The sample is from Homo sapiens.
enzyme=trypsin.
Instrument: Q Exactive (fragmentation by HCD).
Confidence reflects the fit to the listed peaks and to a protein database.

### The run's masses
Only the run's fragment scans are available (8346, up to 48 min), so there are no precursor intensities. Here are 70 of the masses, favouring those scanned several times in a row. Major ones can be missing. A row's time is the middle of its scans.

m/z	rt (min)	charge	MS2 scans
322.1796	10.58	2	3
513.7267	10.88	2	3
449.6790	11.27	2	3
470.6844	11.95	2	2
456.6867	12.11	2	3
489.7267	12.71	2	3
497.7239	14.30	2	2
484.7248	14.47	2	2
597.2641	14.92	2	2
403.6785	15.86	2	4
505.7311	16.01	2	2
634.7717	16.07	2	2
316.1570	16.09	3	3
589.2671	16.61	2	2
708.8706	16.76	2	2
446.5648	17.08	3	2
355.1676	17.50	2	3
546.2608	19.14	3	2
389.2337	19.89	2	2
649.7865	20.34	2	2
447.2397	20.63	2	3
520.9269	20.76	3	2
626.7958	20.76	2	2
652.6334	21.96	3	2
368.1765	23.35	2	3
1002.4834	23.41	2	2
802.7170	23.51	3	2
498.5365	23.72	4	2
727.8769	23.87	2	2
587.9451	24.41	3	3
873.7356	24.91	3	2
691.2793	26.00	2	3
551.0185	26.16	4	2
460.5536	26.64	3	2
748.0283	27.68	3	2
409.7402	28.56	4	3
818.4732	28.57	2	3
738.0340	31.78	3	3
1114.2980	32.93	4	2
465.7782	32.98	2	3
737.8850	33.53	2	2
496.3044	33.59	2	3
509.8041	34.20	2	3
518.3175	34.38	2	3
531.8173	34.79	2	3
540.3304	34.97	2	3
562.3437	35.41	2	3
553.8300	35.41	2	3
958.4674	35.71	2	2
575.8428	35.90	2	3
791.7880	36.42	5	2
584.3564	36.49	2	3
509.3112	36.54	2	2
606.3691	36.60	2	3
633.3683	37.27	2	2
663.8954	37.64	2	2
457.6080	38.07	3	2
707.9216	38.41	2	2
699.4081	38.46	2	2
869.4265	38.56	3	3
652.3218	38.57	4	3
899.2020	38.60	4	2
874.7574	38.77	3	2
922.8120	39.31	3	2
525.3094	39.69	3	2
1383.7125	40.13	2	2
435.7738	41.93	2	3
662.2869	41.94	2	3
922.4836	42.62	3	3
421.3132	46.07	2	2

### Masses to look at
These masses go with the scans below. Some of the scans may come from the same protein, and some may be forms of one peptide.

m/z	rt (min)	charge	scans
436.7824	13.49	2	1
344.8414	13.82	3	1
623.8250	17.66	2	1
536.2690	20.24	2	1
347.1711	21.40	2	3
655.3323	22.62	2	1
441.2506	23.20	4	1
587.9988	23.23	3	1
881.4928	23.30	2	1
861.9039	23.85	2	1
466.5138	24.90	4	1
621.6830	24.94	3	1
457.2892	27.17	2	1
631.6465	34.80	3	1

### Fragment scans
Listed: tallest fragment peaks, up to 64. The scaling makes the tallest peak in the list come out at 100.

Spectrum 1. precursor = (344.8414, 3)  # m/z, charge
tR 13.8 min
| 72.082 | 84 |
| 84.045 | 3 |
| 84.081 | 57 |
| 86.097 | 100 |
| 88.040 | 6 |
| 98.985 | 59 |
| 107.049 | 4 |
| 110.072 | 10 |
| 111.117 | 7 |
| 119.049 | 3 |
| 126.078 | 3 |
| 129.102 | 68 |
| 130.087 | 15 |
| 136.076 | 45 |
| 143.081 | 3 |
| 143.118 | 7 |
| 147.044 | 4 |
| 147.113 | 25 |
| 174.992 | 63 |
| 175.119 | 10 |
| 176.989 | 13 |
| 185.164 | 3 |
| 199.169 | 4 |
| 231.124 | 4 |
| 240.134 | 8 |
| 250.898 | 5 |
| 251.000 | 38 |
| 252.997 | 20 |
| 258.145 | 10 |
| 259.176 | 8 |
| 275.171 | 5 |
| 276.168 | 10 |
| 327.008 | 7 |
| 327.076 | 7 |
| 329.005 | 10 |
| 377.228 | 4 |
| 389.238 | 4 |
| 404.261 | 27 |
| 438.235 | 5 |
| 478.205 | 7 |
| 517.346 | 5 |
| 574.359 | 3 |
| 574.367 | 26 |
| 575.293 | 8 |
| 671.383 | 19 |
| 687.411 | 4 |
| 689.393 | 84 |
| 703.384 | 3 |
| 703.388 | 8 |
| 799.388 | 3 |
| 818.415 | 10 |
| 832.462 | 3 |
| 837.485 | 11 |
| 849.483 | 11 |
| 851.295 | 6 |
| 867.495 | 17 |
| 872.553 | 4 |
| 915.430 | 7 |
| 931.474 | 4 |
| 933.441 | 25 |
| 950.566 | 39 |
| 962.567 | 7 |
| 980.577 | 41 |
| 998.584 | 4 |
Top hit: VDDKHYQK, probability 0.99
Source protein: Alpha-S2-casein (CSN1S2, P02663, Bos taurus), a common contaminant
Interpreted peaks:
| 72.082 | 84 | <V immonium>
| 84.045 | 3 | <Q-NH3 immonium>
| 84.081 | 57 | <K-NH3 immonium>
| 86.097 | 100 | <n/a>
| 88.040 | 6 | <D immonium>
| 98.985 | 59 | <n/a>
| 107.049 | 4 | <n/a>
| 110.072 | 10 | <H immonium>
| 111.117 | 7 | <n/a>
| 119.049 | 3 | <n/a>
| 126.078 | 3 | <n/a>
| 129.102 | 68 | <y1-H2O+>
| 130.087 | 15 | <y1-NH3+>
| 136.076 | 45 | <Y immonium>
| 143.081 | 3 | <n/a>
| 143.118 | 7 | <n/a>
| 147.044 | 4 | <n/a>
| 147.113 | 25 | <y1+>
| 174.992 | 63 | <n/a>
| 175.119 | 10 | <n/a>
| 176.989 | 13 | <n/a>
| 185.164 | 3 | <n/a>
| 199.169 | 4 | <n/a>
| 231.124 | 4 | <n/a>
| 240.134 | 8 | <n/a>
| 250.898 | 5 | <n/a>
| 251.000 | 38 | <n/a>
| 252.997 | 20 | <n/a>
| 258.145 | 10 | <y2-NH3+>
| 259.176 | 8 | <n/a>
| 275.171 | 5 | <y2+>
| 276.168 | 10 | <n/a>
| 327.008 | 7 | <n/a>
| 327.076 | 7 | <n/a>
| 329.005 | 10 | <n/a>
| 377.228 | 4 | <n/a>
| 389.238 | 4 | <n/a>
| 404.261 | 27 | <n/a>
| 438.235 | 5 | <y3+>
| 478.205 | 7 | <n/a>
| 517.346 | 5 | <n/a>
| 574.359 | 3 | <n/a>
| 574.367 | 26 | <n/a>
| 575.293 | 8 | <y4+>
| 671.383 | 19 | <n/a>
| 687.411 | 4 | <n/a>
| 689.393 | 84 | <n/a>
| 703.384 | 3 | <n/a>
| 703.388 | 8 | <y5+>
| 799.388 | 3 | <n/a>
| 818.415 | 10 | <y6+>
| 832.462 | 3 | <n/a>
| 837.485 | 11 | <n/a>
| 849.483 | 11 | <n/a>
| 851.295 | 6 | <n/a>
| 867.495 | 17 | <n/a>
| 872.553 | 4 | <n/a>
| 915.430 | 7 | <y7-H2O+>
| 931.474 | 4 | <n/a>
| 933.441 | 25 | <y7+>
| 950.566 | 39 | <n/a>
| 962.567 | 7 | <n/a>
| 980.577 | 41 | <n/a>
| 998.584 | 4 | <n/a>

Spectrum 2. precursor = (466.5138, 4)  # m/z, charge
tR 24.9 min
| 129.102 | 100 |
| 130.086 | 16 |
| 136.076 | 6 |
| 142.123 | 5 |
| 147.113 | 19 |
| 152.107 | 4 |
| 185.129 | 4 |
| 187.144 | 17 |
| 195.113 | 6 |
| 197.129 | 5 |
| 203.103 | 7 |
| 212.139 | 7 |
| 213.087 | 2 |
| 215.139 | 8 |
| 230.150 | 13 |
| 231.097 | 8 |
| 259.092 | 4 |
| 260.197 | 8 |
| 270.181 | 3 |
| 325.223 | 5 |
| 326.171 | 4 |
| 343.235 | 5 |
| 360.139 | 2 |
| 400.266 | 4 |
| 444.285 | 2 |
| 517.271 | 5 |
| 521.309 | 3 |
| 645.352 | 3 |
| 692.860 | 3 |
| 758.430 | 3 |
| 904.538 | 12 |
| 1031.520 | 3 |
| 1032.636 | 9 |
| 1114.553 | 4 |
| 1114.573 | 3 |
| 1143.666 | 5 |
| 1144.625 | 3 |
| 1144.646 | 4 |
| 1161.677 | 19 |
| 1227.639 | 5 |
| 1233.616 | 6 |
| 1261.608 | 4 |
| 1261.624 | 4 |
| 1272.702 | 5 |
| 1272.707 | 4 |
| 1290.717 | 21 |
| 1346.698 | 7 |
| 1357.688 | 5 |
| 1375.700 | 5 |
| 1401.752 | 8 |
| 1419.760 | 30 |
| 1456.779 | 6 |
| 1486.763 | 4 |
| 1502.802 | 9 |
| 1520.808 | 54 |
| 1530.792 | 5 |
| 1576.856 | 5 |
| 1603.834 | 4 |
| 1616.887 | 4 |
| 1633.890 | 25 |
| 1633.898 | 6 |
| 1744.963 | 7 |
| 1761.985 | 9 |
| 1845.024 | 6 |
Top hit: TKLTEEEKNRLNFLK, probability 0.99
Source protein: Alpha-S2-casein (CSN1S2, P02663, Bos taurus), a common contaminant
Interpreted peaks:
| 129.102 | 100 | <y1-H2O+>
| 130.086 | 16 | <y1-NH3+>
| 136.076 | 6 | <n/a>
| 142.123 | 5 | <n/a>
| 147.113 | 19 | <y1+>
| 152.107 | 4 | <n/a>
| 185.129 | 4 | <n/a>
| 187.144 | 17 | <int(LT-CO)>
| 195.113 | 6 | <n/a>
| 197.129 | 5 | <int(LT-H2O)>
| 203.103 | 7 | <int(TE-CO)>
| 212.139 | 7 | <b2-H2O+>
| 213.087 | 2 | <int(TE-H2O)>
| 215.139 | 8 | <int(LT)>
| 230.150 | 13 | <b2+>
| 231.097 | 8 | <int(TE)>
| 259.092 | 4 | <int(EE)>
| 260.197 | 8 | <y2+>
| 270.181 | 3 | <n/a>
| 325.223 | 5 | <b3-H2O+>
| 326.171 | 4 | <n/a>
| 343.235 | 5 | <b3+>
| 360.139 | 2 | <int(TEE)>
| 400.266 | 4 | <n/a>
| 444.285 | 2 | <b4+>
| 517.271 | 5 | <n/a>
| 521.309 | 3 | <y4+>
| 645.352 | 3 | <n/a>
| 692.860 | 3 | <n/a>
| 758.430 | 3 | <n/a>
| 904.538 | 12 | <y7+>
| 1031.520 | 3 | <n/a>
| 1032.636 | 9 | <y8+>
| 1114.553 | 4 | <n/a>
| 1114.573 | 3 | <n/a>
| 1143.666 | 5 | <y9-H2O+>
| 1144.625 | 3 | <n/a>
| 1144.646 | 4 | <y9-NH3+>
| 1161.677 | 19 | <y9+>
| 1227.639 | 5 | <n/a>
| 1233.616 | 6 | <n/a>
| 1261.608 | 4 | <n/a>
| 1261.624 | 4 | <n/a>
| 1272.702 | 5 | <n/a>
| 1272.707 | 4 | <y10-H2O+>
| 1290.717 | 21 | <y10+>
| 1346.698 | 7 | <n/a>
| 1357.688 | 5 | <n/a>
| 1375.700 | 5 | <n/a>
| 1401.752 | 8 | <y11-H2O+>
| 1419.760 | 30 | <y11+>
| 1456.779 | 6 | <b12+>
| 1486.763 | 4 | <n/a>
| 1502.802 | 9 | <y12-H2O+>
| 1520.808 | 54 | <y12+>
| 1530.792 | 5 | <n/a>
| 1576.856 | 5 | <n/a>
| 1603.834 | 4 | <b13+>
| 1616.887 | 4 | <n/a>
| 1633.890 | 25 | <y13+>
| 1633.898 | 6 | <n/a>
| 1744.963 | 7 | <y14-NH3+>
| 1761.985 | 9 | <y14+>
| 1845.024 | 6 | <n/a>

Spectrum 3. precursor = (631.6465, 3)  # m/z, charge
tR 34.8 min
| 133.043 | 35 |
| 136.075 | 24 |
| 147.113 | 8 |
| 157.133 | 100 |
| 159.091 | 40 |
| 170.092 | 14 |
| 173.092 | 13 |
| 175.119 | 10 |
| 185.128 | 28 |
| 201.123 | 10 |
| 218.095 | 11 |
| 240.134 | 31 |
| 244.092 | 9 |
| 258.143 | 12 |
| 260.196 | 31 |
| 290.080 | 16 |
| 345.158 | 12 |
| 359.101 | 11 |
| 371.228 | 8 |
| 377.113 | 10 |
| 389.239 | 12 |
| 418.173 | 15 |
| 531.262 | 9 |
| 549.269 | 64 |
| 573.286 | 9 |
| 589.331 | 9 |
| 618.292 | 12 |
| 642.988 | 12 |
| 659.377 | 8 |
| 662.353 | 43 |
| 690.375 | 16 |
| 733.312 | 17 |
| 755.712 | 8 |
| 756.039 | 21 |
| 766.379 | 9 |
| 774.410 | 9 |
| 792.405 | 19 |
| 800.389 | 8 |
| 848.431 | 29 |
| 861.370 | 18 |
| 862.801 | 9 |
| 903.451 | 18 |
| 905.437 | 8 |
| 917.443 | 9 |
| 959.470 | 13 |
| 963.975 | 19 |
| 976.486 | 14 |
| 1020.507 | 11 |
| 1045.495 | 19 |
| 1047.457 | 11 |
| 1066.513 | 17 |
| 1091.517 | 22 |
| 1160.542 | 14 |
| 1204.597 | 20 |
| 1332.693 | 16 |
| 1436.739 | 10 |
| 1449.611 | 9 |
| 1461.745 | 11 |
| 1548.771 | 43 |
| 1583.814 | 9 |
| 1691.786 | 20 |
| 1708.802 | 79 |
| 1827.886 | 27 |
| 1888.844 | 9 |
Top hit: ALC(+57.02)SEKLDQWLC(+57.02)EKL, probability 0.99
Source protein: Alpha-lactalbumin (LALBA, P00711, Bos taurus), a common contaminant
Interpreted peaks:
| 133.043 | 35 | <C(cam) immonium>
| 136.075 | 24 | <n/a>
| 147.113 | 8 | <n/a>
| 157.133 | 100 | <a2+>
| 159.091 | 40 | <W immonium>
| 170.092 | 14 | <n/a>
| 173.092 | 13 | <n/a>
| 175.119 | 10 | <n/a>
| 185.128 | 28 | <b2+>
| 201.123 | 10 | <n/a>
| 218.095 | 11 | <n/a>
| 240.134 | 31 | <int(EK-H2O)>
| 244.092 | 9 | <int(DQ)>
| 258.143 | 12 | <int(EK)>
| 260.196 | 31 | <y2+>
| 290.080 | 16 | <int(C(+57.02)E)>
| 345.158 | 12 | <b3+>
| 359.101 | 11 | <int(C(+57.02)SE-H2O)>
| 371.228 | 8 | <y3-H2O+>
| 377.113 | 10 | <int(C(+57.02)SE)>
| 389.239 | 12 | <y3+>
| 418.173 | 15 | <int(C(+57.02)EK)>
| 531.262 | 9 | <y4-H2O+>
| 549.269 | 64 | <y4+>
| 573.286 | 9 | <n/a>
| 589.331 | 9 | <n/a>
| 618.292 | 12 | <n/a>
| 642.988 | 12 | <n/a>
| 659.377 | 8 | <n/a>
| 662.353 | 43 | <y5+>
| 690.375 | 16 | <n/a>
| 733.312 | 17 | <n/a>
| 755.712 | 8 | <n/a>
| 756.039 | 21 | <n/a>
| 766.379 | 9 | <y12-NH3++>
| 774.410 | 9 | <n/a>
| 792.405 | 19 | <n/a>
| 800.389 | 8 | <n/a>
| 848.431 | 29 | <y6+>
| 861.370 | 18 | <n/a>
| 862.801 | 9 | <n/a>
| 903.451 | 18 | <n/a>
| 905.437 | 8 | <n/a>
| 917.443 | 9 | <b8+>
| 959.470 | 13 | <y7-NH3+>
| 963.975 | 19 | <n/a>
| 976.486 | 14 | <y7+>
| 1020.507 | 11 | <n/a>
| 1045.495 | 19 | <b9+>
| 1047.457 | 11 | <n/a>
| 1066.513 | 17 | <n/a>
| 1091.517 | 22 | <y8+>
| 1160.542 | 14 | <n/a>
| 1204.597 | 20 | <y9+>
| 1332.693 | 16 | <y10+>
| 1436.739 | 10 | <n/a>
| 1449.611 | 9 | <n/a>
| 1461.745 | 11 | <y11+>
| 1548.771 | 43 | <y12+>
| 1583.814 | 9 | <n/a>
| 1691.786 | 20 | <y13-NH3+>
| 1708.802 | 79 | <y13+>
| 1827.886 | 27 | <n/a>
| 1888.844 | 9 | <n/a>

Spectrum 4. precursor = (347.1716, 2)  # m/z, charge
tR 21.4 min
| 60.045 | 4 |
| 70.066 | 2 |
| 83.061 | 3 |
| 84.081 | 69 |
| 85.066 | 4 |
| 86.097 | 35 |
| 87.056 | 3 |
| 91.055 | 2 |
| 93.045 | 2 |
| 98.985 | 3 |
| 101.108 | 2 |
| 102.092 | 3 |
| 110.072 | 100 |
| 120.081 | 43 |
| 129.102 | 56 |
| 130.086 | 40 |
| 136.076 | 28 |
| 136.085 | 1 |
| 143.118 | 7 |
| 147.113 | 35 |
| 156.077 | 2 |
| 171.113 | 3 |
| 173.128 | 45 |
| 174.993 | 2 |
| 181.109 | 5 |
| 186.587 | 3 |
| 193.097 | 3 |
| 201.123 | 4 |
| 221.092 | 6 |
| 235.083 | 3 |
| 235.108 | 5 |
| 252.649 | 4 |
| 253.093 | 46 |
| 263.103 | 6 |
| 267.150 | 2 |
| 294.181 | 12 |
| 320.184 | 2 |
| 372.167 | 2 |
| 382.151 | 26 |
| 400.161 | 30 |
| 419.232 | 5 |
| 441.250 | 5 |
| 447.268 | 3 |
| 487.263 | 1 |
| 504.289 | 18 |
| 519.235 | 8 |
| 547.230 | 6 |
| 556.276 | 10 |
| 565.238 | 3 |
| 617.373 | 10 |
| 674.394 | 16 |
Top hit: unidentified

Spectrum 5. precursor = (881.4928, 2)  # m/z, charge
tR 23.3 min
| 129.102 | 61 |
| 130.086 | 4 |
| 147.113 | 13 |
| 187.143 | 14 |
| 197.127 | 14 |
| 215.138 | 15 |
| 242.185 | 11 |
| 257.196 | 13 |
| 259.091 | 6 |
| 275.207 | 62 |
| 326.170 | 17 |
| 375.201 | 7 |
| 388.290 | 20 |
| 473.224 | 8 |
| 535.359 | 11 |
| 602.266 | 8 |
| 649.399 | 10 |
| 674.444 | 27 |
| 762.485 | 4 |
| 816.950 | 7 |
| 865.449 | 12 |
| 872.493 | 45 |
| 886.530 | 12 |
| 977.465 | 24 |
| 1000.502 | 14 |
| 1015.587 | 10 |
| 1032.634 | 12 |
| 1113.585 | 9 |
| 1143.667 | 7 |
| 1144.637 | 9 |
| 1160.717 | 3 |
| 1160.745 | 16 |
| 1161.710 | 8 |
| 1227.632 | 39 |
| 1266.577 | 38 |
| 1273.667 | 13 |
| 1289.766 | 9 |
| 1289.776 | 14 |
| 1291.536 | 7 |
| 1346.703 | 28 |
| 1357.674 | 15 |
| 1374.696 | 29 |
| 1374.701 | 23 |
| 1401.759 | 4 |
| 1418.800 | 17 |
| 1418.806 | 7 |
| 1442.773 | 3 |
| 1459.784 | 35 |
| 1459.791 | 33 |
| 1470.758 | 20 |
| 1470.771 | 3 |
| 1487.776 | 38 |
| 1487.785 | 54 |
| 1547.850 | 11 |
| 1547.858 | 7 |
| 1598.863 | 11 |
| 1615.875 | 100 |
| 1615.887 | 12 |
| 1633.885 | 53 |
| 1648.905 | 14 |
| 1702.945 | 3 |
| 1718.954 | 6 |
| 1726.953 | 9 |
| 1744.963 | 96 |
Top hit: LTEEEKNRLNFLKK, probability 0.99
Source protein: Alpha-S2-casein (CSN1S2, P02663, Bos taurus), a common contaminant
Interpreted peaks:
| 129.102 | 61 | <y1-H2O+>
| 130.086 | 4 | <y1-NH3+>
| 147.113 | 13 | <y1+>
| 187.143 | 14 | <a2+>
| 197.127 | 14 | <b2-H2O+>
| 215.138 | 15 | <b2+>
| 242.185 | 11 | <int(LK)>
| 257.196 | 13 | <y2-H2O+>
| 259.091 | 6 | <int(EE)>
| 275.207 | 62 | <y2+>
| 326.170 | 17 | <b3-H2O+>
| 375.201 | 7 | <int(LNF)>
| 388.290 | 20 | <y3+>
| 473.224 | 8 | <b4+>
| 535.359 | 11 | <y4+>
| 602.266 | 8 | <b5+>
| 649.399 | 10 | <y5+>
| 674.444 | 27 | <n/a>
| 762.485 | 4 | <y6+>
| 816.950 | 7 | <n/a>
| 865.449 | 12 | <n/a>
| 872.493 | 45 | <precursor-H2O++>
| 886.530 | 12 | <n/a>
| 977.465 | 24 | <n/a>
| 1000.502 | 14 | <b8+>
| 1015.587 | 10 | <n/a>
| 1032.634 | 12 | <y8+>
| 1113.585 | 9 | <b9+>
| 1143.667 | 7 | <n/a>
| 1144.637 | 9 | <n/a>
| 1160.717 | 3 | <y9+>
| 1160.745 | 16 | <n/a>
| 1161.710 | 8 | <n/a>
| 1227.632 | 39 | <b10+>
| 1266.577 | 38 | <n/a>
| 1273.667 | 13 | <n/a>
| 1289.766 | 9 | <y10+>
| 1289.776 | 14 | <n/a>
| 1291.536 | 7 | <n/a>
| 1346.703 | 28 | <a11+>
| 1357.674 | 15 | <b11-NH3+>
| 1374.696 | 29 | <n/a>
| 1374.701 | 23 | <b11+>
| 1401.759 | 4 | <n/a>
| 1418.800 | 17 | <n/a>
| 1418.806 | 7 | <y11+>
| 1442.773 | 3 | <n/a>
| 1459.784 | 35 | <a12+>
| 1459.791 | 33 | <n/a>
| 1470.758 | 20 | <b12-NH3+>
| 1470.771 | 3 | <n/a>
| 1487.776 | 38 | <n/a>
| 1487.785 | 54 | <b12+>
| 1547.850 | 11 | <n/a>
| 1547.858 | 7 | <y12+>
| 1598.863 | 11 | <b13-NH3+>
| 1615.875 | 100 | <b13+>
| 1615.887 | 12 | <n/a>
| 1633.885 | 53 | <n/a>
| 1648.905 | 14 | <y13+>
| 1702.945 | 3 | <n/a>
| 1718.954 | 6 | <n/a>
| 1726.953 | 9 | <n/a>
| 1744.963 | 96 | <n/a>

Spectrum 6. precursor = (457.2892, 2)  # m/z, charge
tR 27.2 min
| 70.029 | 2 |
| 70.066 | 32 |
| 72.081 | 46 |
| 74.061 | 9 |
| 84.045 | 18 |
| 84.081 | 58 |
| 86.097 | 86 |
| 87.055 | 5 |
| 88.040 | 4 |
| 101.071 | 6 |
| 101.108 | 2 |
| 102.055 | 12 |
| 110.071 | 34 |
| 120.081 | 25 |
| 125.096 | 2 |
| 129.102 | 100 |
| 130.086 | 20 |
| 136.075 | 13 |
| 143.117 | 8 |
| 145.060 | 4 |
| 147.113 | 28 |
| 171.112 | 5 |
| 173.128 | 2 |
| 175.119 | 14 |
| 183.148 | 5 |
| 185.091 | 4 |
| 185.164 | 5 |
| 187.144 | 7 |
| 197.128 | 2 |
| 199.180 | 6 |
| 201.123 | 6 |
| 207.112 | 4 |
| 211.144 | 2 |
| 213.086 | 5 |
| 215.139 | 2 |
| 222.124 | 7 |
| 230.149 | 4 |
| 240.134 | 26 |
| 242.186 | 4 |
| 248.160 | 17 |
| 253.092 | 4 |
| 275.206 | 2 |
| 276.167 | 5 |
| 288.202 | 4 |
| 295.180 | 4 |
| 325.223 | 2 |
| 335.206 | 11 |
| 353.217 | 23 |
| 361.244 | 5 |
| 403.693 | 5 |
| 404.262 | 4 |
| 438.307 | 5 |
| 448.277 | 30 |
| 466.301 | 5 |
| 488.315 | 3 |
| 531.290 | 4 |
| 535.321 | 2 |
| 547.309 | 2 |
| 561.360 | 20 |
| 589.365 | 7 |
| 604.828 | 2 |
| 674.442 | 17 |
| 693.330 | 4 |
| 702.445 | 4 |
Top hit: (-17.03)-QLKLSITK, probability 0.50; else (-17.03)-QKLLSITK, probability 0.35
Two adjacent residues could be the other way round.
Source protein: Anamorsin (CIAPIN1, Q6FI81), if the peptide is right
Interpreted peaks under the best match:
| 70.029 | 2 | <n/a>
| 70.066 | 32 | <n/a>
| 72.081 | 46 | <n/a>
| 74.061 | 9 | <T immonium>
| 84.045 | 18 | <a1+>
| 84.081 | 58 | <K-NH3 immonium>
| 86.097 | 86 | <L/I immonium>
| 87.055 | 5 | <n/a>
| 88.040 | 4 | <n/a>
| 101.071 | 6 | <Q immonium>
| 101.108 | 2 | <K immonium>
| 102.055 | 12 | <n/a>
| 110.071 | 34 | <n/a>
| 120.081 | 25 | <n/a>
| 125.096 | 2 | <n/a>
| 129.102 | 100 | <y1-H2O+>
| 130.086 | 20 | <y1-NH3+>
| 136.075 | 13 | <n/a>
| 143.117 | 8 | <n/a>
| 145.060 | 4 | <n/a>
| 147.113 | 28 | <y1+>
| 171.112 | 5 | <n/a>
| 173.128 | 2 | <n/a>
| 175.119 | 14 | <n/a>
| 183.148 | 5 | <n/a>
| 185.091 | 4 | <n/a>
| 185.164 | 5 | <n/a>
| 187.144 | 7 | <n/a>
| 197.128 | 2 | <a2+>
| 199.180 | 6 | <n/a>
| 201.123 | 6 | <n/a>
| 207.112 | 4 | <b2-H2O+>
| 211.144 | 2 | <n/a>
| 213.086 | 5 | <n/a>
| 215.139 | 2 | <n/a>
| 222.124 | 7 | <n/a>
| 230.149 | 4 | <y2-H2O+>
| 240.134 | 26 | <n/a>
| 242.186 | 4 | <n/a>
| 248.160 | 17 | <y2+>
| 253.092 | 4 | <n/a>
| 275.206 | 2 | <n/a>
| 276.167 | 5 | <n/a>
| 288.202 | 4 | <n/a>
| 295.180 | 4 | <n/a>
| 325.223 | 2 | <a3+>
| 335.206 | 11 | <b3-H2O+>
| 353.217 | 23 | <b3+>
| 361.244 | 5 | <y3+>
| 403.693 | 5 | <n/a>
| 404.262 | 4 | <n/a>
| 438.307 | 5 | <a4+>
| 448.277 | 30 | <y4+>
| 466.301 | 5 | <b4+>
| 488.315 | 3 | <n/a>
| 531.290 | 4 | <n/a>
| 535.321 | 2 | <b5-H2O+>
| 547.309 | 2 | <n/a>
| 561.360 | 20 | <y5+>
| 589.365 | 7 | <n/a>
| 604.828 | 2 | <n/a>
| 674.442 | 17 | <n/a>
| 693.330 | 4 | <n/a>
| 702.445 | 4 | <n/a>

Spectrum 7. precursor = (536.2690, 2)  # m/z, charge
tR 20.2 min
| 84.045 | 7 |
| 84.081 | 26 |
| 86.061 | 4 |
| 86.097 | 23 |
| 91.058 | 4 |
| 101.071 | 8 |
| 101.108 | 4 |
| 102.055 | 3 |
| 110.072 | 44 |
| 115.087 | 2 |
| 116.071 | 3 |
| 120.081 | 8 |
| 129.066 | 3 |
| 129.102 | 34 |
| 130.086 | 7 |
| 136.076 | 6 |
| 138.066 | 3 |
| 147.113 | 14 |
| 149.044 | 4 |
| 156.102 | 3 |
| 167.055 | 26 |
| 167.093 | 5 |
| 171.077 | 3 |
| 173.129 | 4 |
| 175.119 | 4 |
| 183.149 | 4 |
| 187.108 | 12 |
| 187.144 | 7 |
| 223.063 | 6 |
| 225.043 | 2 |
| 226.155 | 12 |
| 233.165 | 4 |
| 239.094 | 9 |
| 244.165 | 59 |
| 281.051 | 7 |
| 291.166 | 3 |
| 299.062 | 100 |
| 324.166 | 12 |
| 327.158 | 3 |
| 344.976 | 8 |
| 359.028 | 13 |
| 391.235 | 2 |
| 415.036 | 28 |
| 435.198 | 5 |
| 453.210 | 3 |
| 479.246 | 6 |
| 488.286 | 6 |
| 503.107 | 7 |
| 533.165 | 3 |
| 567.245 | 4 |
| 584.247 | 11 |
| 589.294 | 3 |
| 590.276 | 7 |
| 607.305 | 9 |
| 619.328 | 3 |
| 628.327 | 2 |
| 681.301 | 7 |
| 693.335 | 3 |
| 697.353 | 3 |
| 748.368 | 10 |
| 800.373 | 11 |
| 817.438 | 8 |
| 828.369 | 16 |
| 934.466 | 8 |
Top hit: H(+15.99)K(+42.01)EMPFPK, probability 0.80
Source protein: Beta-casein (CSN2, P02666, Bos taurus), a common contaminant, if the peptide is right
Interpreted peaks:
| 84.045 | 7 | <E-H2O immonium>
| 84.081 | 26 | <K-NH3 immonium>
| 86.061 | 4 | <n/a>
| 86.097 | 23 | <n/a>
| 91.058 | 4 | <n/a>
| 101.071 | 8 | <n/a>
| 101.108 | 4 | <K immonium>
| 102.055 | 3 | <E immonium>
| 110.072 | 44 | <H immonium>
| 115.087 | 2 | <n/a>
| 116.071 | 3 | <n/a>
| 120.081 | 8 | <F immonium>
| 129.066 | 3 | <n/a>
| 129.102 | 34 | <y1-H2O+>
| 130.086 | 7 | <y1-NH3+>
| 136.076 | 6 | <n/a>
| 138.066 | 3 | <n/a>
| 147.113 | 14 | <y1+>
| 149.044 | 4 | <n/a>
| 156.102 | 3 | <n/a>
| 167.055 | 26 | <n/a>
| 167.093 | 5 | <n/a>
| 171.077 | 3 | <n/a>
| 173.129 | 4 | <n/a>
| 175.119 | 4 | <n/a>
| 183.149 | 4 | <n/a>
| 187.108 | 12 | <n/a>
| 187.144 | 7 | <n/a>
| 223.063 | 6 | <n/a>
| 225.043 | 2 | <n/a>
| 226.155 | 12 | <y2-H2O+>
| 233.165 | 4 | <n/a>
| 239.094 | 9 | <n/a>
| 244.165 | 59 | <y2+>
| 281.051 | 7 | <n/a>
| 291.166 | 3 | <n/a>
| 299.062 | 100 | <n/a>
| 324.166 | 12 | <b2+>
| 327.158 | 3 | <n/a>
| 344.976 | 8 | <n/a>
| 359.028 | 13 | <n/a>
| 391.235 | 2 | <y3+>
| 415.036 | 28 | <n/a>
| 435.198 | 5 | <b3-H2O+>
| 453.210 | 3 | <b3+>
| 479.246 | 6 | <n/a>
| 488.286 | 6 | <y4+>
| 503.107 | 7 | <n/a>
| 533.165 | 3 | <n/a>
| 567.245 | 4 | <n/a>
| 584.247 | 11 | <b4+>
| 589.294 | 3 | <n/a>
| 590.276 | 7 | <n/a>
| 607.305 | 9 | <n/a>
| 619.328 | 3 | <y5+>
| 628.327 | 2 | <n/a>
| 681.301 | 7 | <b5+>
| 693.335 | 3 | <n/a>
| 697.353 | 3 | <n/a>
| 748.368 | 10 | <y6+>
| 800.373 | 11 | <a6+>
| 817.438 | 8 | <n/a>
| 828.369 | 16 | <b6+>
| 934.466 | 8 | <n/a>

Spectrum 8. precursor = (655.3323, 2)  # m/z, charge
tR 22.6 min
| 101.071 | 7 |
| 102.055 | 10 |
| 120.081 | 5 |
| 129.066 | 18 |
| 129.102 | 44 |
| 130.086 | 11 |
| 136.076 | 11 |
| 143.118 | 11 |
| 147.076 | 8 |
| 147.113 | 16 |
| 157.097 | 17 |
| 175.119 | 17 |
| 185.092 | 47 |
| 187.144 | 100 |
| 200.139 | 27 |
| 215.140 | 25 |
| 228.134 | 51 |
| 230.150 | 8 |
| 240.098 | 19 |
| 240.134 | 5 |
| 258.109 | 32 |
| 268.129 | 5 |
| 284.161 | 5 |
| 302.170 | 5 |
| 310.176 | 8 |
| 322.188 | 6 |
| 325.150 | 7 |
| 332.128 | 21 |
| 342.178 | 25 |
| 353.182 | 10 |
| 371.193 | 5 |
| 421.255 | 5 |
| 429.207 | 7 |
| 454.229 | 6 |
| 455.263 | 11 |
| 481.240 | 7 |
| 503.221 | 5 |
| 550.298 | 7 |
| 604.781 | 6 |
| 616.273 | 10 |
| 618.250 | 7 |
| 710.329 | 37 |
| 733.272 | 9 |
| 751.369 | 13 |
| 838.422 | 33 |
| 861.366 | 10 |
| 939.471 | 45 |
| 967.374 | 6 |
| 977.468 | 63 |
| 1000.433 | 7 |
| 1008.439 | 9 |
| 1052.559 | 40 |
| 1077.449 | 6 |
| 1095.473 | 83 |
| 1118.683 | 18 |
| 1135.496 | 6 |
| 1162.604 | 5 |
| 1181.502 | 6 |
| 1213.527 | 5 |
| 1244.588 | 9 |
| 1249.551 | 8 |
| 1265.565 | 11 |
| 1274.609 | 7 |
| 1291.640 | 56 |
Top hit: EQLTKC(+57.02)EVFR, probability 0.99
Source protein: Alpha-lactalbumin (LALBA, P00711, Bos taurus), a common contaminant
Interpreted peaks:
| 101.071 | 7 | <Q immonium>
| 102.055 | 10 | <a1+>
| 120.081 | 5 | <F immonium>
| 129.066 | 18 | <n/a>
| 129.102 | 44 | <n/a>
| 130.086 | 11 | <n/a>
| 136.076 | 11 | <n/a>
| 143.118 | 11 | <n/a>
| 147.076 | 8 | <n/a>
| 147.113 | 16 | <n/a>
| 157.097 | 17 | <n/a>
| 175.119 | 17 | <y1+>
| 185.092 | 47 | <n/a>
| 187.144 | 100 | <n/a>
| 200.139 | 27 | <n/a>
| 215.140 | 25 | <n/a>
| 228.134 | 51 | <n/a>
| 230.150 | 8 | <n/a>
| 240.098 | 19 | <b2-H2O+>
| 240.134 | 5 | <n/a>
| 258.109 | 32 | <b2+>
| 268.129 | 5 | <n/a>
| 284.161 | 5 | <n/a>
| 302.170 | 5 | <n/a>
| 310.176 | 8 | <n/a>
| 322.188 | 6 | <y2+>
| 325.150 | 7 | <n/a>
| 332.128 | 21 | <n/a>
| 342.178 | 25 | <n/a>
| 353.182 | 10 | <b3-H2O+>
| 371.193 | 5 | <b3+>
| 421.255 | 5 | <y3+>
| 429.207 | 7 | <n/a>
| 454.229 | 6 | <b4-H2O+>
| 455.263 | 11 | <n/a>
| 481.240 | 7 | <n/a>
| 503.221 | 5 | <n/a>
| 550.298 | 7 | <y4+>
| 604.781 | 6 | <n/a>
| 616.273 | 10 | <n/a>
| 618.250 | 7 | <n/a>
| 710.329 | 37 | <y5+>
| 733.272 | 9 | <n/a>
| 751.369 | 13 | <n/a>
| 838.422 | 33 | <y6+>
| 861.366 | 10 | <n/a>
| 939.471 | 45 | <y7+>
| 967.374 | 6 | <n/a>
| 977.468 | 63 | <n/a>
| 1000.433 | 7 | <n/a>
| 1008.439 | 9 | <n/a>
| 1052.559 | 40 | <y8+>
| 1077.449 | 6 | <n/a>
| 1095.473 | 83 | <n/a>
| 1118.683 | 18 | <n/a>
| 1135.496 | 6 | <n/a>
| 1162.604 | 5 | <y9-H2O+>
| 1181.502 | 6 | <n/a>
| 1213.527 | 5 | <n/a>
| 1244.588 | 9 | <n/a>
| 1249.551 | 8 | <n/a>
| 1265.565 | 11 | <n/a>
| 1274.609 | 7 | <n/a>
| 1291.640 | 56 | <n/a>

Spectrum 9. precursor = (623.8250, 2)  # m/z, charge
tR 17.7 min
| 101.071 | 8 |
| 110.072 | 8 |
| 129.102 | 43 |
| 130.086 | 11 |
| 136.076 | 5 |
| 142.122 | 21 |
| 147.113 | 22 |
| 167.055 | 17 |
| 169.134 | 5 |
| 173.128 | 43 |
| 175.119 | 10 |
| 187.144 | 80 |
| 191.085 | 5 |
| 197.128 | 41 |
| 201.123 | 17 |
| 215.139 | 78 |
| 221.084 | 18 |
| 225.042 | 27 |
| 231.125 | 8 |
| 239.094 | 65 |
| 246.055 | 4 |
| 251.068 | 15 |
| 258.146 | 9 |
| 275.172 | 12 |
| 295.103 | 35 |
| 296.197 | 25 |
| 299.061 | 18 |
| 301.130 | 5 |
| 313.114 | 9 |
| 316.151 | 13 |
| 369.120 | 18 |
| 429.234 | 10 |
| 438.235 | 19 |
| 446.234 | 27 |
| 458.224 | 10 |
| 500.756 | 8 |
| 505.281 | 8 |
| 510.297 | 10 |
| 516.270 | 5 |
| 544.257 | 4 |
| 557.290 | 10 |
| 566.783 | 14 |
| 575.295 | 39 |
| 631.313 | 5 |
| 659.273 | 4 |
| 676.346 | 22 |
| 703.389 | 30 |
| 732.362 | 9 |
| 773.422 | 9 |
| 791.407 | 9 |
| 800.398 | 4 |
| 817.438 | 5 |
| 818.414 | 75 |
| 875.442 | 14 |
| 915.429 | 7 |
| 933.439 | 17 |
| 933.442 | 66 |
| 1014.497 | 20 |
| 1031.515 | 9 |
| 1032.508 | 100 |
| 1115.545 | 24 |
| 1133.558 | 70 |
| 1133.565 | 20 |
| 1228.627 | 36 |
Relative to scan 1, this peptide measures about 214.13 Da heavier. The peaks in common include that scan's y1+, y2+, y3+, y4+, y5+, y6+ and y7+.
Top hit: ITVDDKHYQK, probability 0.99
Source protein: Alpha-S2-casein (CSN1S2, P02663, Bos taurus), a common contaminant
Interpreted peaks:
| 101.071 | 8 | <Q immonium>
| 110.072 | 8 | <H immonium>
| 129.102 | 43 | <y1-H2O+>
| 130.086 | 11 | <y1-NH3+>
| 136.076 | 5 | <Y immonium>
| 142.122 | 21 | <n/a>
| 147.113 | 22 | <y1+>
| 167.055 | 17 | <n/a>
| 169.134 | 5 | <n/a>
| 173.128 | 43 | <int(TV-CO)>
| 175.119 | 10 | <n/a>
| 187.144 | 80 | <a2+>
| 191.085 | 5 | <n/a>
| 197.128 | 41 | <b2-H2O+>
| 201.123 | 17 | <int(TV)>
| 215.139 | 78 | <b2+>
| 221.084 | 18 | <n/a>
| 225.042 | 27 | <n/a>
| 231.125 | 8 | <n/a>
| 239.094 | 65 | <n/a>
| 246.055 | 4 | <n/a>
| 251.068 | 15 | <n/a>
| 258.146 | 9 | <y2-NH3+>
| 275.172 | 12 | <y2+>
| 295.103 | 35 | <n/a>
| 296.197 | 25 | <b3-H2O+>
| 299.061 | 18 | <n/a>
| 301.130 | 5 | <int(HY)>
| 313.114 | 9 | <n/a>
| 316.151 | 13 | <int(TVD)>
| 369.120 | 18 | <n/a>
| 429.234 | 10 | <b4+>
| 438.235 | 19 | <y3+>
| 446.234 | 27 | <n/a>
| 458.224 | 10 | <y7-H2O++>
| 500.756 | 8 | <n/a>
| 505.281 | 8 | <n/a>
| 510.297 | 10 | <n/a>
| 516.270 | 5 | <a5+>
| 544.257 | 4 | <b5+>
| 557.290 | 10 | <n/a>
| 566.783 | 14 | <n/a>
| 575.295 | 39 | <y4+>
| 631.313 | 5 | <n/a>
| 659.273 | 4 | <n/a>
| 676.346 | 22 | <n/a>
| 703.389 | 30 | <y5+>
| 732.362 | 9 | <n/a>
| 773.422 | 9 | <n/a>
| 791.407 | 9 | <b7-H2O+>
| 800.398 | 4 | <y6-H2O+>
| 817.438 | 5 | <n/a>
| 818.414 | 75 | <y6+>
| 875.442 | 14 | <n/a>
| 915.429 | 7 | <y7-H2O+>
| 933.439 | 17 | <n/a>
| 933.442 | 66 | <y7+>
| 1014.497 | 20 | <y8-H2O+>
| 1031.515 | 9 | <n/a>
| 1032.508 | 100 | <y8+>
| 1115.545 | 24 | <y9-H2O+>
| 1133.558 | 70 | <y9+>
| 1133.565 | 20 | <n/a>
| 1228.627 | 36 | <n/a>

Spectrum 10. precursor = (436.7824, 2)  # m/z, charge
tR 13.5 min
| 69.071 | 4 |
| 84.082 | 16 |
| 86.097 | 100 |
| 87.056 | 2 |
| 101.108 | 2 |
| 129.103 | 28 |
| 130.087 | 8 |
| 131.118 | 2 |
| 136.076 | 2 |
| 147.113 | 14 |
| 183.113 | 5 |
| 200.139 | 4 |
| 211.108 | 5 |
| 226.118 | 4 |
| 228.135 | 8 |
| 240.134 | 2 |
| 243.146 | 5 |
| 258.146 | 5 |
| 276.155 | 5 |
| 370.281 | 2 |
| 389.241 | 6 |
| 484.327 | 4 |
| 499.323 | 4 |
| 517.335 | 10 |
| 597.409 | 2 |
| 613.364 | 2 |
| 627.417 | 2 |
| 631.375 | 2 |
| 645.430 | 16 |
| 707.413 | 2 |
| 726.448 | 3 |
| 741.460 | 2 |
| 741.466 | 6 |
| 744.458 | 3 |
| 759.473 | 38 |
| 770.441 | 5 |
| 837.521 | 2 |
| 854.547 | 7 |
Top hit: INKKIEK, probability 0.99
Source protein: Beta-casein (CSN2, P02666, Bos taurus), a common contaminant
Interpreted peaks:
| 69.071 | 4 | <n/a>
| 84.082 | 16 | <K-NH3 immonium>
| 86.097 | 100 | <L/I immonium>
| 87.056 | 2 | <N immonium>
| 101.108 | 2 | <K immonium>
| 129.103 | 28 | <y1-H2O+>
| 130.087 | 8 | <y1-NH3+>
| 131.118 | 2 | <n/a>
| 136.076 | 2 | <n/a>
| 147.113 | 14 | <y1+>
| 183.113 | 5 | <n/a>
| 200.139 | 4 | <a2+>
| 211.108 | 5 | <b2-NH3+>
| 226.118 | 4 | <n/a>
| 228.135 | 8 | <b2+>
| 240.134 | 2 | <n/a>
| 243.146 | 5 | <int(NK)>
| 258.146 | 5 | <y2-H2O+>
| 276.155 | 5 | <y2+>
| 370.281 | 2 | <int(KKI)>
| 389.241 | 6 | <y3+>
| 484.327 | 4 | <b4+>
| 499.323 | 4 | <y4-H2O+>
| 517.335 | 10 | <y4+>
| 597.409 | 2 | <b5+>
| 613.364 | 2 | <n/a>
| 627.417 | 2 | <y5-H2O+>
| 631.375 | 2 | <n/a>
| 645.430 | 16 | <y5+>
| 707.413 | 2 | <n/a>
| 726.448 | 3 | <b6+>
| 741.460 | 2 | <y6-H2O+>
| 741.466 | 6 | <n/a>
| 744.458 | 3 | <n/a>
| 759.473 | 38 | <y6+>
| 770.441 | 5 | <n/a>
| 837.521 | 2 | <n/a>
| 854.547 | 7 | <n/a>

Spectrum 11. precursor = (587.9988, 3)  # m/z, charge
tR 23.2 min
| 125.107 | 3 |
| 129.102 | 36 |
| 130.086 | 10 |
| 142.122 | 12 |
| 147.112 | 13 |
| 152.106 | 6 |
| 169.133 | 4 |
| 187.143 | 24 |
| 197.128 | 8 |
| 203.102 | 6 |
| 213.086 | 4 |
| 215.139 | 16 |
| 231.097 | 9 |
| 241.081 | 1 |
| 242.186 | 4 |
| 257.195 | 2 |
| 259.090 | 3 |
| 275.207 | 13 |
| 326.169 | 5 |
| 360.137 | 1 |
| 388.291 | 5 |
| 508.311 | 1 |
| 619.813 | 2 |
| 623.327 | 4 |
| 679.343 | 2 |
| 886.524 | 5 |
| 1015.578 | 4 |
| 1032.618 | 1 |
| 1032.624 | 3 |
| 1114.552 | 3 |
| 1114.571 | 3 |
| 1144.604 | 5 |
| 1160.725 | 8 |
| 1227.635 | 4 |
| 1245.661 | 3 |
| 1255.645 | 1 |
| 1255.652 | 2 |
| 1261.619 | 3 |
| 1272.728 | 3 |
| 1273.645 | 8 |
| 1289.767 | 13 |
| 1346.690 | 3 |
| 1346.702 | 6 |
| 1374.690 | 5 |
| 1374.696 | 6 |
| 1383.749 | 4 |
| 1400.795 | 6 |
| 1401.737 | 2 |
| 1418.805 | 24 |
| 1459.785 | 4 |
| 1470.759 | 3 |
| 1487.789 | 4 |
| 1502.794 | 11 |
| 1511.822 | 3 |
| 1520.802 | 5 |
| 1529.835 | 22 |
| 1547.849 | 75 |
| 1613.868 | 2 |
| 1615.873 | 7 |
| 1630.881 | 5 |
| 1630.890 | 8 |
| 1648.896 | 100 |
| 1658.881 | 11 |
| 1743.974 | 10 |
Same neutral mass as scan 5, at another charge and at about the same time. Recurring here: that scan's y2+, y3+, y8+, y9+, y10+, y11+, y12+ and y13+.
Top hit: LTEEEKNRLNFLKK, probability 0.99
Source protein: Alpha-S2-casein (CSN1S2, P02663, Bos taurus), a common contaminant
Interpreted peaks:
| 125.107 | 3 | <n/a>
| 129.102 | 36 | <y1-H2O+>
| 130.086 | 10 | <y1-NH3+>
| 142.122 | 12 | <n/a>
| 147.112 | 13 | <y1+>
| 152.106 | 6 | <n/a>
| 169.133 | 4 | <n/a>
| 187.143 | 24 | <a2+>
| 197.128 | 8 | <b2-H2O+>
| 203.102 | 6 | <int(TE-CO)>
| 213.086 | 4 | <int(TE-H2O)>
| 215.139 | 16 | <b2+>
| 231.097 | 9 | <int(TE)>
| 241.081 | 1 | <int(EE-H2O)>
| 242.186 | 4 | <int(LK)>
| 257.195 | 2 | <y2-H2O+>
| 259.090 | 3 | <int(EE)>
| 275.207 | 13 | <y2+>
| 326.169 | 5 | <b3-H2O+>
| 360.137 | 1 | <int(TEE)>
| 388.291 | 5 | <y3+>
| 508.311 | 1 | <n/a>
| 619.813 | 2 | <n/a>
| 623.327 | 4 | <n/a>
| 679.343 | 2 | <b11-NH3++>
| 886.524 | 5 | <n/a>
| 1015.578 | 4 | <n/a>
| 1032.618 | 1 | <n/a>
| 1032.624 | 3 | <y8+>
| 1114.552 | 3 | <n/a>
| 1114.571 | 3 | <n/a>
| 1144.604 | 5 | <n/a>
| 1160.725 | 8 | <y9+>
| 1227.635 | 4 | <b10+>
| 1245.661 | 3 | <n/a>
| 1255.645 | 1 | <n/a>
| 1255.652 | 2 | <n/a>
| 1261.619 | 3 | <n/a>
| 1272.728 | 3 | <y10-NH3+>
| 1273.645 | 8 | <n/a>
| 1289.767 | 13 | <y10+>
| 1346.690 | 3 | <n/a>
| 1346.702 | 6 | <a11+>
| 1374.690 | 5 | <n/a>
| 1374.696 | 6 | <b11+>
| 1383.749 | 4 | <n/a>
| 1400.795 | 6 | <y11-H2O+>
| 1401.737 | 2 | <n/a>
| 1418.805 | 24 | <y11+>
| 1459.785 | 4 | <a12+>
| 1470.759 | 3 | <b12-NH3+>
| 1487.789 | 4 | <b12+>
| 1502.794 | 11 | <n/a>
| 1511.822 | 3 | <n/a>
| 1520.802 | 5 | <n/a>
| 1529.835 | 22 | <y12-H2O+>
| 1547.849 | 75 | <y12+>
| 1613.868 | 2 | <n/a>
| 1615.873 | 7 | <b13+>
| 1630.881 | 5 | <n/a>
| 1630.890 | 8 | <y13-H2O+>
| 1648.896 | 100 | <y13+>
| 1658.881 | 11 | <n/a>
| 1743.974 | 10 | <n/a>

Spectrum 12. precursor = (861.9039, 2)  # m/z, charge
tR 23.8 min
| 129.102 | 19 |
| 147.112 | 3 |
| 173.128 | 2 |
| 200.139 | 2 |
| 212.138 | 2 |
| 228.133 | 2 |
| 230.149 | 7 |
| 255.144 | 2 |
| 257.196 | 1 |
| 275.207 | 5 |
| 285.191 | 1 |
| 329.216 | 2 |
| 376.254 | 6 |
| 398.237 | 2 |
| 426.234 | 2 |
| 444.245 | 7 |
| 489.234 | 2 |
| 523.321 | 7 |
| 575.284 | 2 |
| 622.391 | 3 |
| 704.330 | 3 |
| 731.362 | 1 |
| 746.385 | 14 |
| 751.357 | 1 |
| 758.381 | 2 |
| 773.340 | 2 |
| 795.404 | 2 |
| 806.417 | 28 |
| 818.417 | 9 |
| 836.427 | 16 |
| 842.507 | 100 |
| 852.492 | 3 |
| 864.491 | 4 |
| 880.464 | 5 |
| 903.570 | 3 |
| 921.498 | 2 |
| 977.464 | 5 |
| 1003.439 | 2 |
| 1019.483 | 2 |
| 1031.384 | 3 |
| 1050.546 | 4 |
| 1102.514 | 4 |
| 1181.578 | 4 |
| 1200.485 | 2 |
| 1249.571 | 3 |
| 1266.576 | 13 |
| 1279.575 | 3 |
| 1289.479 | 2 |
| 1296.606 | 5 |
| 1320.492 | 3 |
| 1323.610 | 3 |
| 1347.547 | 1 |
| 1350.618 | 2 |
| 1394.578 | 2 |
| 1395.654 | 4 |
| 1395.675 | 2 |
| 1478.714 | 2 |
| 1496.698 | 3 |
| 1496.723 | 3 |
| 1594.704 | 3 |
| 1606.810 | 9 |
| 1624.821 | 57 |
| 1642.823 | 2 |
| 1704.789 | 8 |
Top hit: KTVDMES(+79.97)TEVFTKK, probability 0.99
Source protein: Alpha-S2-casein (CSN1S2, P02663, Bos taurus), a common contaminant
Interpreted peaks:
| 129.102 | 19 | <y1-H2O+>
| 147.112 | 3 | <y1+>
| 173.128 | 2 | <n/a>
| 200.139 | 2 | <n/a>
| 212.138 | 2 | <b2-H2O+>
| 228.133 | 2 | <n/a>
| 230.149 | 7 | <b2+>
| 255.144 | 2 | <n/a>
| 257.196 | 1 | <y2-H2O+>
| 275.207 | 5 | <y2+>
| 285.191 | 1 | <n/a>
| 329.216 | 2 | <b3+>
| 376.254 | 6 | <y3+>
| 398.237 | 2 | <n/a>
| 426.234 | 2 | <b4-H2O+>
| 444.245 | 7 | <b4+>
| 489.234 | 2 | <n/a>
| 523.321 | 7 | <y4+>
| 575.284 | 2 | <b5+>
| 622.391 | 3 | <y5+>
| 704.330 | 3 | <b6+>
| 731.362 | 1 | <n/a>
| 746.385 | 14 | <n/a>
| 751.357 | 1 | <n/a>
| 758.381 | 2 | <n/a>
| 773.340 | 2 | <b7-H3PO4+>
| 795.404 | 2 | <n/a>
| 806.417 | 28 | <n/a>
| 818.417 | 9 | <n/a>
| 836.427 | 16 | <n/a>
| 842.507 | 100 | <n/a>
| 852.492 | 3 | <y7+>
| 864.491 | 4 | <n/a>
| 880.464 | 5 | <n/a>
| 903.570 | 3 | <n/a>
| 921.498 | 2 | <y8-H3PO4+>
| 977.464 | 5 | <n/a>
| 1003.439 | 2 | <b9-H3PO4+>
| 1019.483 | 2 | <y8+>
| 1031.384 | 3 | <n/a>
| 1050.546 | 4 | <y9-H3PO4+>
| 1102.514 | 4 | <b10-H3PO4+>
| 1181.578 | 4 | <y10-H3PO4+>
| 1200.485 | 2 | <b10+>
| 1249.571 | 3 | <b11-H3PO4+>
| 1266.576 | 13 | <n/a>
| 1279.575 | 3 | <y10+>
| 1289.479 | 2 | <n/a>
| 1296.606 | 5 | <y11-H3PO4+>
| 1320.492 | 3 | <n/a>
| 1323.610 | 3 | <n/a>
| 1347.547 | 1 | <b11+>
| 1350.618 | 2 | <b12-H3PO4+>
| 1394.578 | 2 | <y11+>
| 1395.654 | 4 | <n/a>
| 1395.675 | 2 | <y12-H3PO4+>
| 1478.714 | 2 | <b13-H3PO4+>
| 1496.698 | 3 | <n/a>
| 1496.723 | 3 | <y13-H3PO4+>
| 1594.704 | 3 | <y13+>
| 1606.810 | 9 | <n/a>
| 1624.821 | 57 | <n/a>
| 1642.823 | 2 | <n/a>
| 1704.789 | 8 | <n/a>

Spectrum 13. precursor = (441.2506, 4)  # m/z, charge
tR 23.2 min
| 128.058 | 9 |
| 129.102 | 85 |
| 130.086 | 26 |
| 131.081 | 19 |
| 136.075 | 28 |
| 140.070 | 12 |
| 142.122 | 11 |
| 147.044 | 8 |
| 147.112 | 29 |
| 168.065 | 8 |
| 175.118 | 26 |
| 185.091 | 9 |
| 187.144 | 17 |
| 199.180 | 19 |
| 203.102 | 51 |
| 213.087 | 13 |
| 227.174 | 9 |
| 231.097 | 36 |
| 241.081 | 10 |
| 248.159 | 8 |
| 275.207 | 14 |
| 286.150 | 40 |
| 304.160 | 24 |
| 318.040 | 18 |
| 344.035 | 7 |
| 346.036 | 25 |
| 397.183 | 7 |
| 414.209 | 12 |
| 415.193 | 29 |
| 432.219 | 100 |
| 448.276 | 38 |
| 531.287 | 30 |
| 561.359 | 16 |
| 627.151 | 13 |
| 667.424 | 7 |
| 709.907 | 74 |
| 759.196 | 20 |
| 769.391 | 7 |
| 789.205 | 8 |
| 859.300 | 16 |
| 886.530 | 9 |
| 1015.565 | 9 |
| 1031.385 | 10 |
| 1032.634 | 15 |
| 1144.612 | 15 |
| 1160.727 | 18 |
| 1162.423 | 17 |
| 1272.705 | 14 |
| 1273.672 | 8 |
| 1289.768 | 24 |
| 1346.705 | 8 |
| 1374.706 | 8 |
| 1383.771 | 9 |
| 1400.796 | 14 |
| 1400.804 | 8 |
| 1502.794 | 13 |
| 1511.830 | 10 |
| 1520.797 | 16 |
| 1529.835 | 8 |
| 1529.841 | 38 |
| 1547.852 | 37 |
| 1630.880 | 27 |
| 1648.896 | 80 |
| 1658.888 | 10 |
The same neutral mass as scan 11, in a different charge state and at about the same time. Shared peaks include scan 11's b11+, y1+, y2+, y8+, y9+, y10+, y12+ and y13+.
Top hit: LTEEEKNRLNFLKK, probability 0.99
Source protein: Alpha-S2-casein (CSN1S2, P02663, Bos taurus), a common contaminant
Interpreted peaks:
| 128.058 | 9 | <n/a>
| 129.102 | 85 | <y1-H2O+>
| 130.086 | 26 | <y1-NH3+>
| 131.081 | 19 | <n/a>
| 136.075 | 28 | <n/a>
| 140.070 | 12 | <n/a>
| 142.122 | 11 | <n/a>
| 147.044 | 8 | <n/a>
| 147.112 | 29 | <y1+>
| 168.065 | 8 | <n/a>
| 175.118 | 26 | <n/a>
| 185.091 | 9 | <n/a>
| 187.144 | 17 | <a2+>
| 199.180 | 19 | <n/a>
| 203.102 | 51 | <n/a>
| 213.087 | 13 | <n/a>
| 227.174 | 9 | <n/a>
| 231.097 | 36 | <n/a>
| 241.081 | 10 | <n/a>
| 248.159 | 8 | <n/a>
| 275.207 | 14 | <y2+>
| 286.150 | 40 | <n/a>
| 304.160 | 24 | <n/a>
| 318.040 | 18 | <n/a>
| 344.035 | 7 | <n/a>
| 346.036 | 25 | <n/a>
| 397.183 | 7 | <n/a>
| 414.209 | 12 | <n/a>
| 415.193 | 29 | <n/a>
| 432.219 | 100 | <n/a>
| 448.276 | 38 | <n/a>
| 531.287 | 30 | <n/a>
| 561.359 | 16 | <n/a>
| 627.151 | 13 | <n/a>
| 667.424 | 7 | <n/a>
| 709.907 | 74 | <y11++>
| 759.196 | 20 | <n/a>
| 769.391 | 7 | <n/a>
| 789.205 | 8 | <n/a>
| 859.300 | 16 | <n/a>
| 886.530 | 9 | <n/a>
| 1015.565 | 9 | <n/a>
| 1031.385 | 10 | <n/a>
| 1032.634 | 15 | <y8+>
| 1144.612 | 15 | <n/a>
| 1160.727 | 18 | <y9+>
| 1162.423 | 17 | <n/a>
| 1272.705 | 14 | <n/a>
| 1273.672 | 8 | <n/a>
| 1289.768 | 24 | <y10+>
| 1346.705 | 8 | <a11+>
| 1374.706 | 8 | <b11+>
| 1383.771 | 9 | <n/a>
| 1400.796 | 14 | <n/a>
| 1400.804 | 8 | <y11-H2O+>
| 1502.794 | 13 | <n/a>
| 1511.830 | 10 | <n/a>
| 1520.797 | 16 | <n/a>
| 1529.835 | 8 | <n/a>
| 1529.841 | 38 | <y12-H2O+>
| 1547.852 | 37 | <y12+>
| 1630.880 | 27 | <y13-H2O+>
| 1648.896 | 80 | <y13+>
| 1658.888 | 10 | <n/a>

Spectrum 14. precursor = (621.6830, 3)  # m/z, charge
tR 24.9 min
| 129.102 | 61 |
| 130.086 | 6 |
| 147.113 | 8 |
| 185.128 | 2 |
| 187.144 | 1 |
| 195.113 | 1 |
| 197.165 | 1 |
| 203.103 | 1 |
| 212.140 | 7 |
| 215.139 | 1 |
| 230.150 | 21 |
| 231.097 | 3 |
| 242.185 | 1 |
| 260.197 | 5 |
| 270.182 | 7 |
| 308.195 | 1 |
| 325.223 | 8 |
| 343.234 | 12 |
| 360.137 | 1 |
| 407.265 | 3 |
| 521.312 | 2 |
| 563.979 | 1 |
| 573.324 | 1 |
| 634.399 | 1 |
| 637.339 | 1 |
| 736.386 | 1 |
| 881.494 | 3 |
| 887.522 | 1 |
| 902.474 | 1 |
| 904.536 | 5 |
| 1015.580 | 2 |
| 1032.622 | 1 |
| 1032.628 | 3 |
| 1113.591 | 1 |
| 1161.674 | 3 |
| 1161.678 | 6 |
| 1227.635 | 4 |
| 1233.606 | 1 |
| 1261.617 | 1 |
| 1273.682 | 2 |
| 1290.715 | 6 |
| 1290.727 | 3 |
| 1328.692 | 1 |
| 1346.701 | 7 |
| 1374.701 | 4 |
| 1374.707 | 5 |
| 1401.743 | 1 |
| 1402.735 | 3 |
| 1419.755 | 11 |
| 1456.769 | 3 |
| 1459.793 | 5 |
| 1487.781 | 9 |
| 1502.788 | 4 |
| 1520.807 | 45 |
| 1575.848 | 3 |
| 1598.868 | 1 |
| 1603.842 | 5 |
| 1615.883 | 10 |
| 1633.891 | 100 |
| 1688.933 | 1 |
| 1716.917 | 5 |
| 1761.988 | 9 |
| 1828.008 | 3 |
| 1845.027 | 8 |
The same neutral mass as scan 2, at another charge and at about the same time. Shared peaks include scan 2's y7+, y8+, y9+, y10+, y11+, y12+, y13+ and y14+.
Top hit: TKLTEEEKNRLNFLK, probability 0.99
Source protein: Alpha-S2-casein (CSN1S2, P02663, Bos taurus), a common contaminant
Interpreted peaks:
| 129.102 | 61 | <y1-H2O+>
| 130.086 | 6 | <y1-NH3+>
| 147.113 | 8 | <y1+>
| 185.128 | 2 | <n/a>
| 187.144 | 1 | <int(LT-CO)>
| 195.113 | 1 | <n/a>
| 197.165 | 1 | <n/a>
| 203.103 | 1 | <int(TE-CO)>
| 212.140 | 7 | <b2-H2O+>
| 215.139 | 1 | <int(LT)>
| 230.150 | 21 | <b2+>
| 231.097 | 3 | <int(TE)>
| 242.185 | 1 | <y2-H2O+>
| 260.197 | 5 | <y2+>
| 270.182 | 7 | <n/a>
| 308.195 | 1 | <n/a>
| 325.223 | 8 | <b3-H2O+>
| 343.234 | 12 | <b3+>
| 360.137 | 1 | <int(TEE)>
| 407.265 | 3 | <y3+>
| 521.312 | 2 | <y4+>
| 563.979 | 1 | <n/a>
| 573.324 | 1 | <b5+>
| 634.399 | 1 | <n/a>
| 637.339 | 1 | <n/a>
| 736.386 | 1 | <n/a>
| 881.494 | 3 | <y14++>
| 887.522 | 1 | <n/a>
| 902.474 | 1 | <n/a>
| 904.536 | 5 | <y7+>
| 1015.580 | 2 | <n/a>
| 1032.622 | 1 | <n/a>
| 1032.628 | 3 | <y8+>
| 1113.591 | 1 | <n/a>
| 1161.674 | 3 | <y9+>
| 1161.678 | 6 | <n/a>
| 1227.635 | 4 | <n/a>
| 1233.606 | 1 | <n/a>
| 1261.617 | 1 | <n/a>
| 1273.682 | 2 | <y10-NH3+>
| 1290.715 | 6 | <y10+>
| 1290.727 | 3 | <n/a>
| 1328.692 | 1 | <n/a>
| 1346.701 | 7 | <n/a>
| 1374.701 | 4 | <n/a>
| 1374.707 | 5 | <n/a>
| 1401.743 | 1 | <y11-H2O+>
| 1402.735 | 3 | <y11-NH3+>
| 1419.755 | 11 | <y11+>
| 1456.769 | 3 | <b12+>
| 1459.793 | 5 | <n/a>
| 1487.781 | 9 | <n/a>
| 1502.788 | 4 | <y12-H2O+>
| 1520.807 | 45 | <y12+>
| 1575.848 | 3 | <a13+>
| 1598.868 | 1 | <n/a>
| 1603.842 | 5 | <b13+>
| 1615.883 | 10 | <y13-H2O+>
| 1633.891 | 100 | <y13+>
| 1688.933 | 1 | <a14+>
| 1716.917 | 5 | <b14+>
| 1761.988 | 9 | <y14+>
| 1828.008 | 3 | <n/a>
| 1845.027 | 8 | <n/a>

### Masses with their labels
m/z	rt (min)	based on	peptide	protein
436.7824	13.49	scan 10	INKKIEK	CSN2 of Bos taurus, a contaminant
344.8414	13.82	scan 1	VDDKHYQK	CSN1S2 of Bos taurus, a contaminant
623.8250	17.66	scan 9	ITVDDKHYQK	CSN1S2 of Bos taurus, a contaminant
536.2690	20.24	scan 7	H(+15.99)K(+42.01)EMPFPK (uncertain)	CSN2 of Bos taurus, a contaminant, if the peptide is right
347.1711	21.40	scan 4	no label	-
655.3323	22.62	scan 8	EQLTKC(+57.02)EVFR	LALBA of Bos taurus, a contaminant
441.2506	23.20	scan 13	LTEEEKNRLNFLKK	CSN1S2 of Bos taurus, a contaminant
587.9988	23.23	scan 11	LTEEEKNRLNFLKK	CSN1S2 of Bos taurus, a contaminant
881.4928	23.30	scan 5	LTEEEKNRLNFLKK	CSN1S2 of Bos taurus, a contaminant
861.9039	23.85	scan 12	KTVDMES(+79.97)TEVFTKK	CSN1S2 of Bos taurus, a contaminant
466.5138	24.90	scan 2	TKLTEEEKNRLNFLK	CSN1S2 of Bos taurus, a contaminant
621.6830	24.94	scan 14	TKLTEEEKNRLNFLK	CSN1S2 of Bos taurus, a contaminant
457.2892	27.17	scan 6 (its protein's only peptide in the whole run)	(-17.03)-QLKLSITK (uncertain)	CIAPIN1, if the peptide is right (rests on one peptide)
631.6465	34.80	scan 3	ALC(+57.02)SEKLDQWLC(+57.02)EKL	LALBA of Bos taurus, a contaminant

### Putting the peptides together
- Scans 1, 2, 5, 9, 11, 12, 13 and 14: 5 peptides of Alpha-S2-casein (CSN1S2, P02663, Bos taurus), a common contaminant. These scans cover residues 86-95 and 152-181 of its 222 residues.
- Scans 3 and 8: 2 peptides of Alpha-lactalbumin (LALBA, P00711, Bos taurus), a common contaminant. These scans cover residues 20-29 and 128-142 of its 142 residues.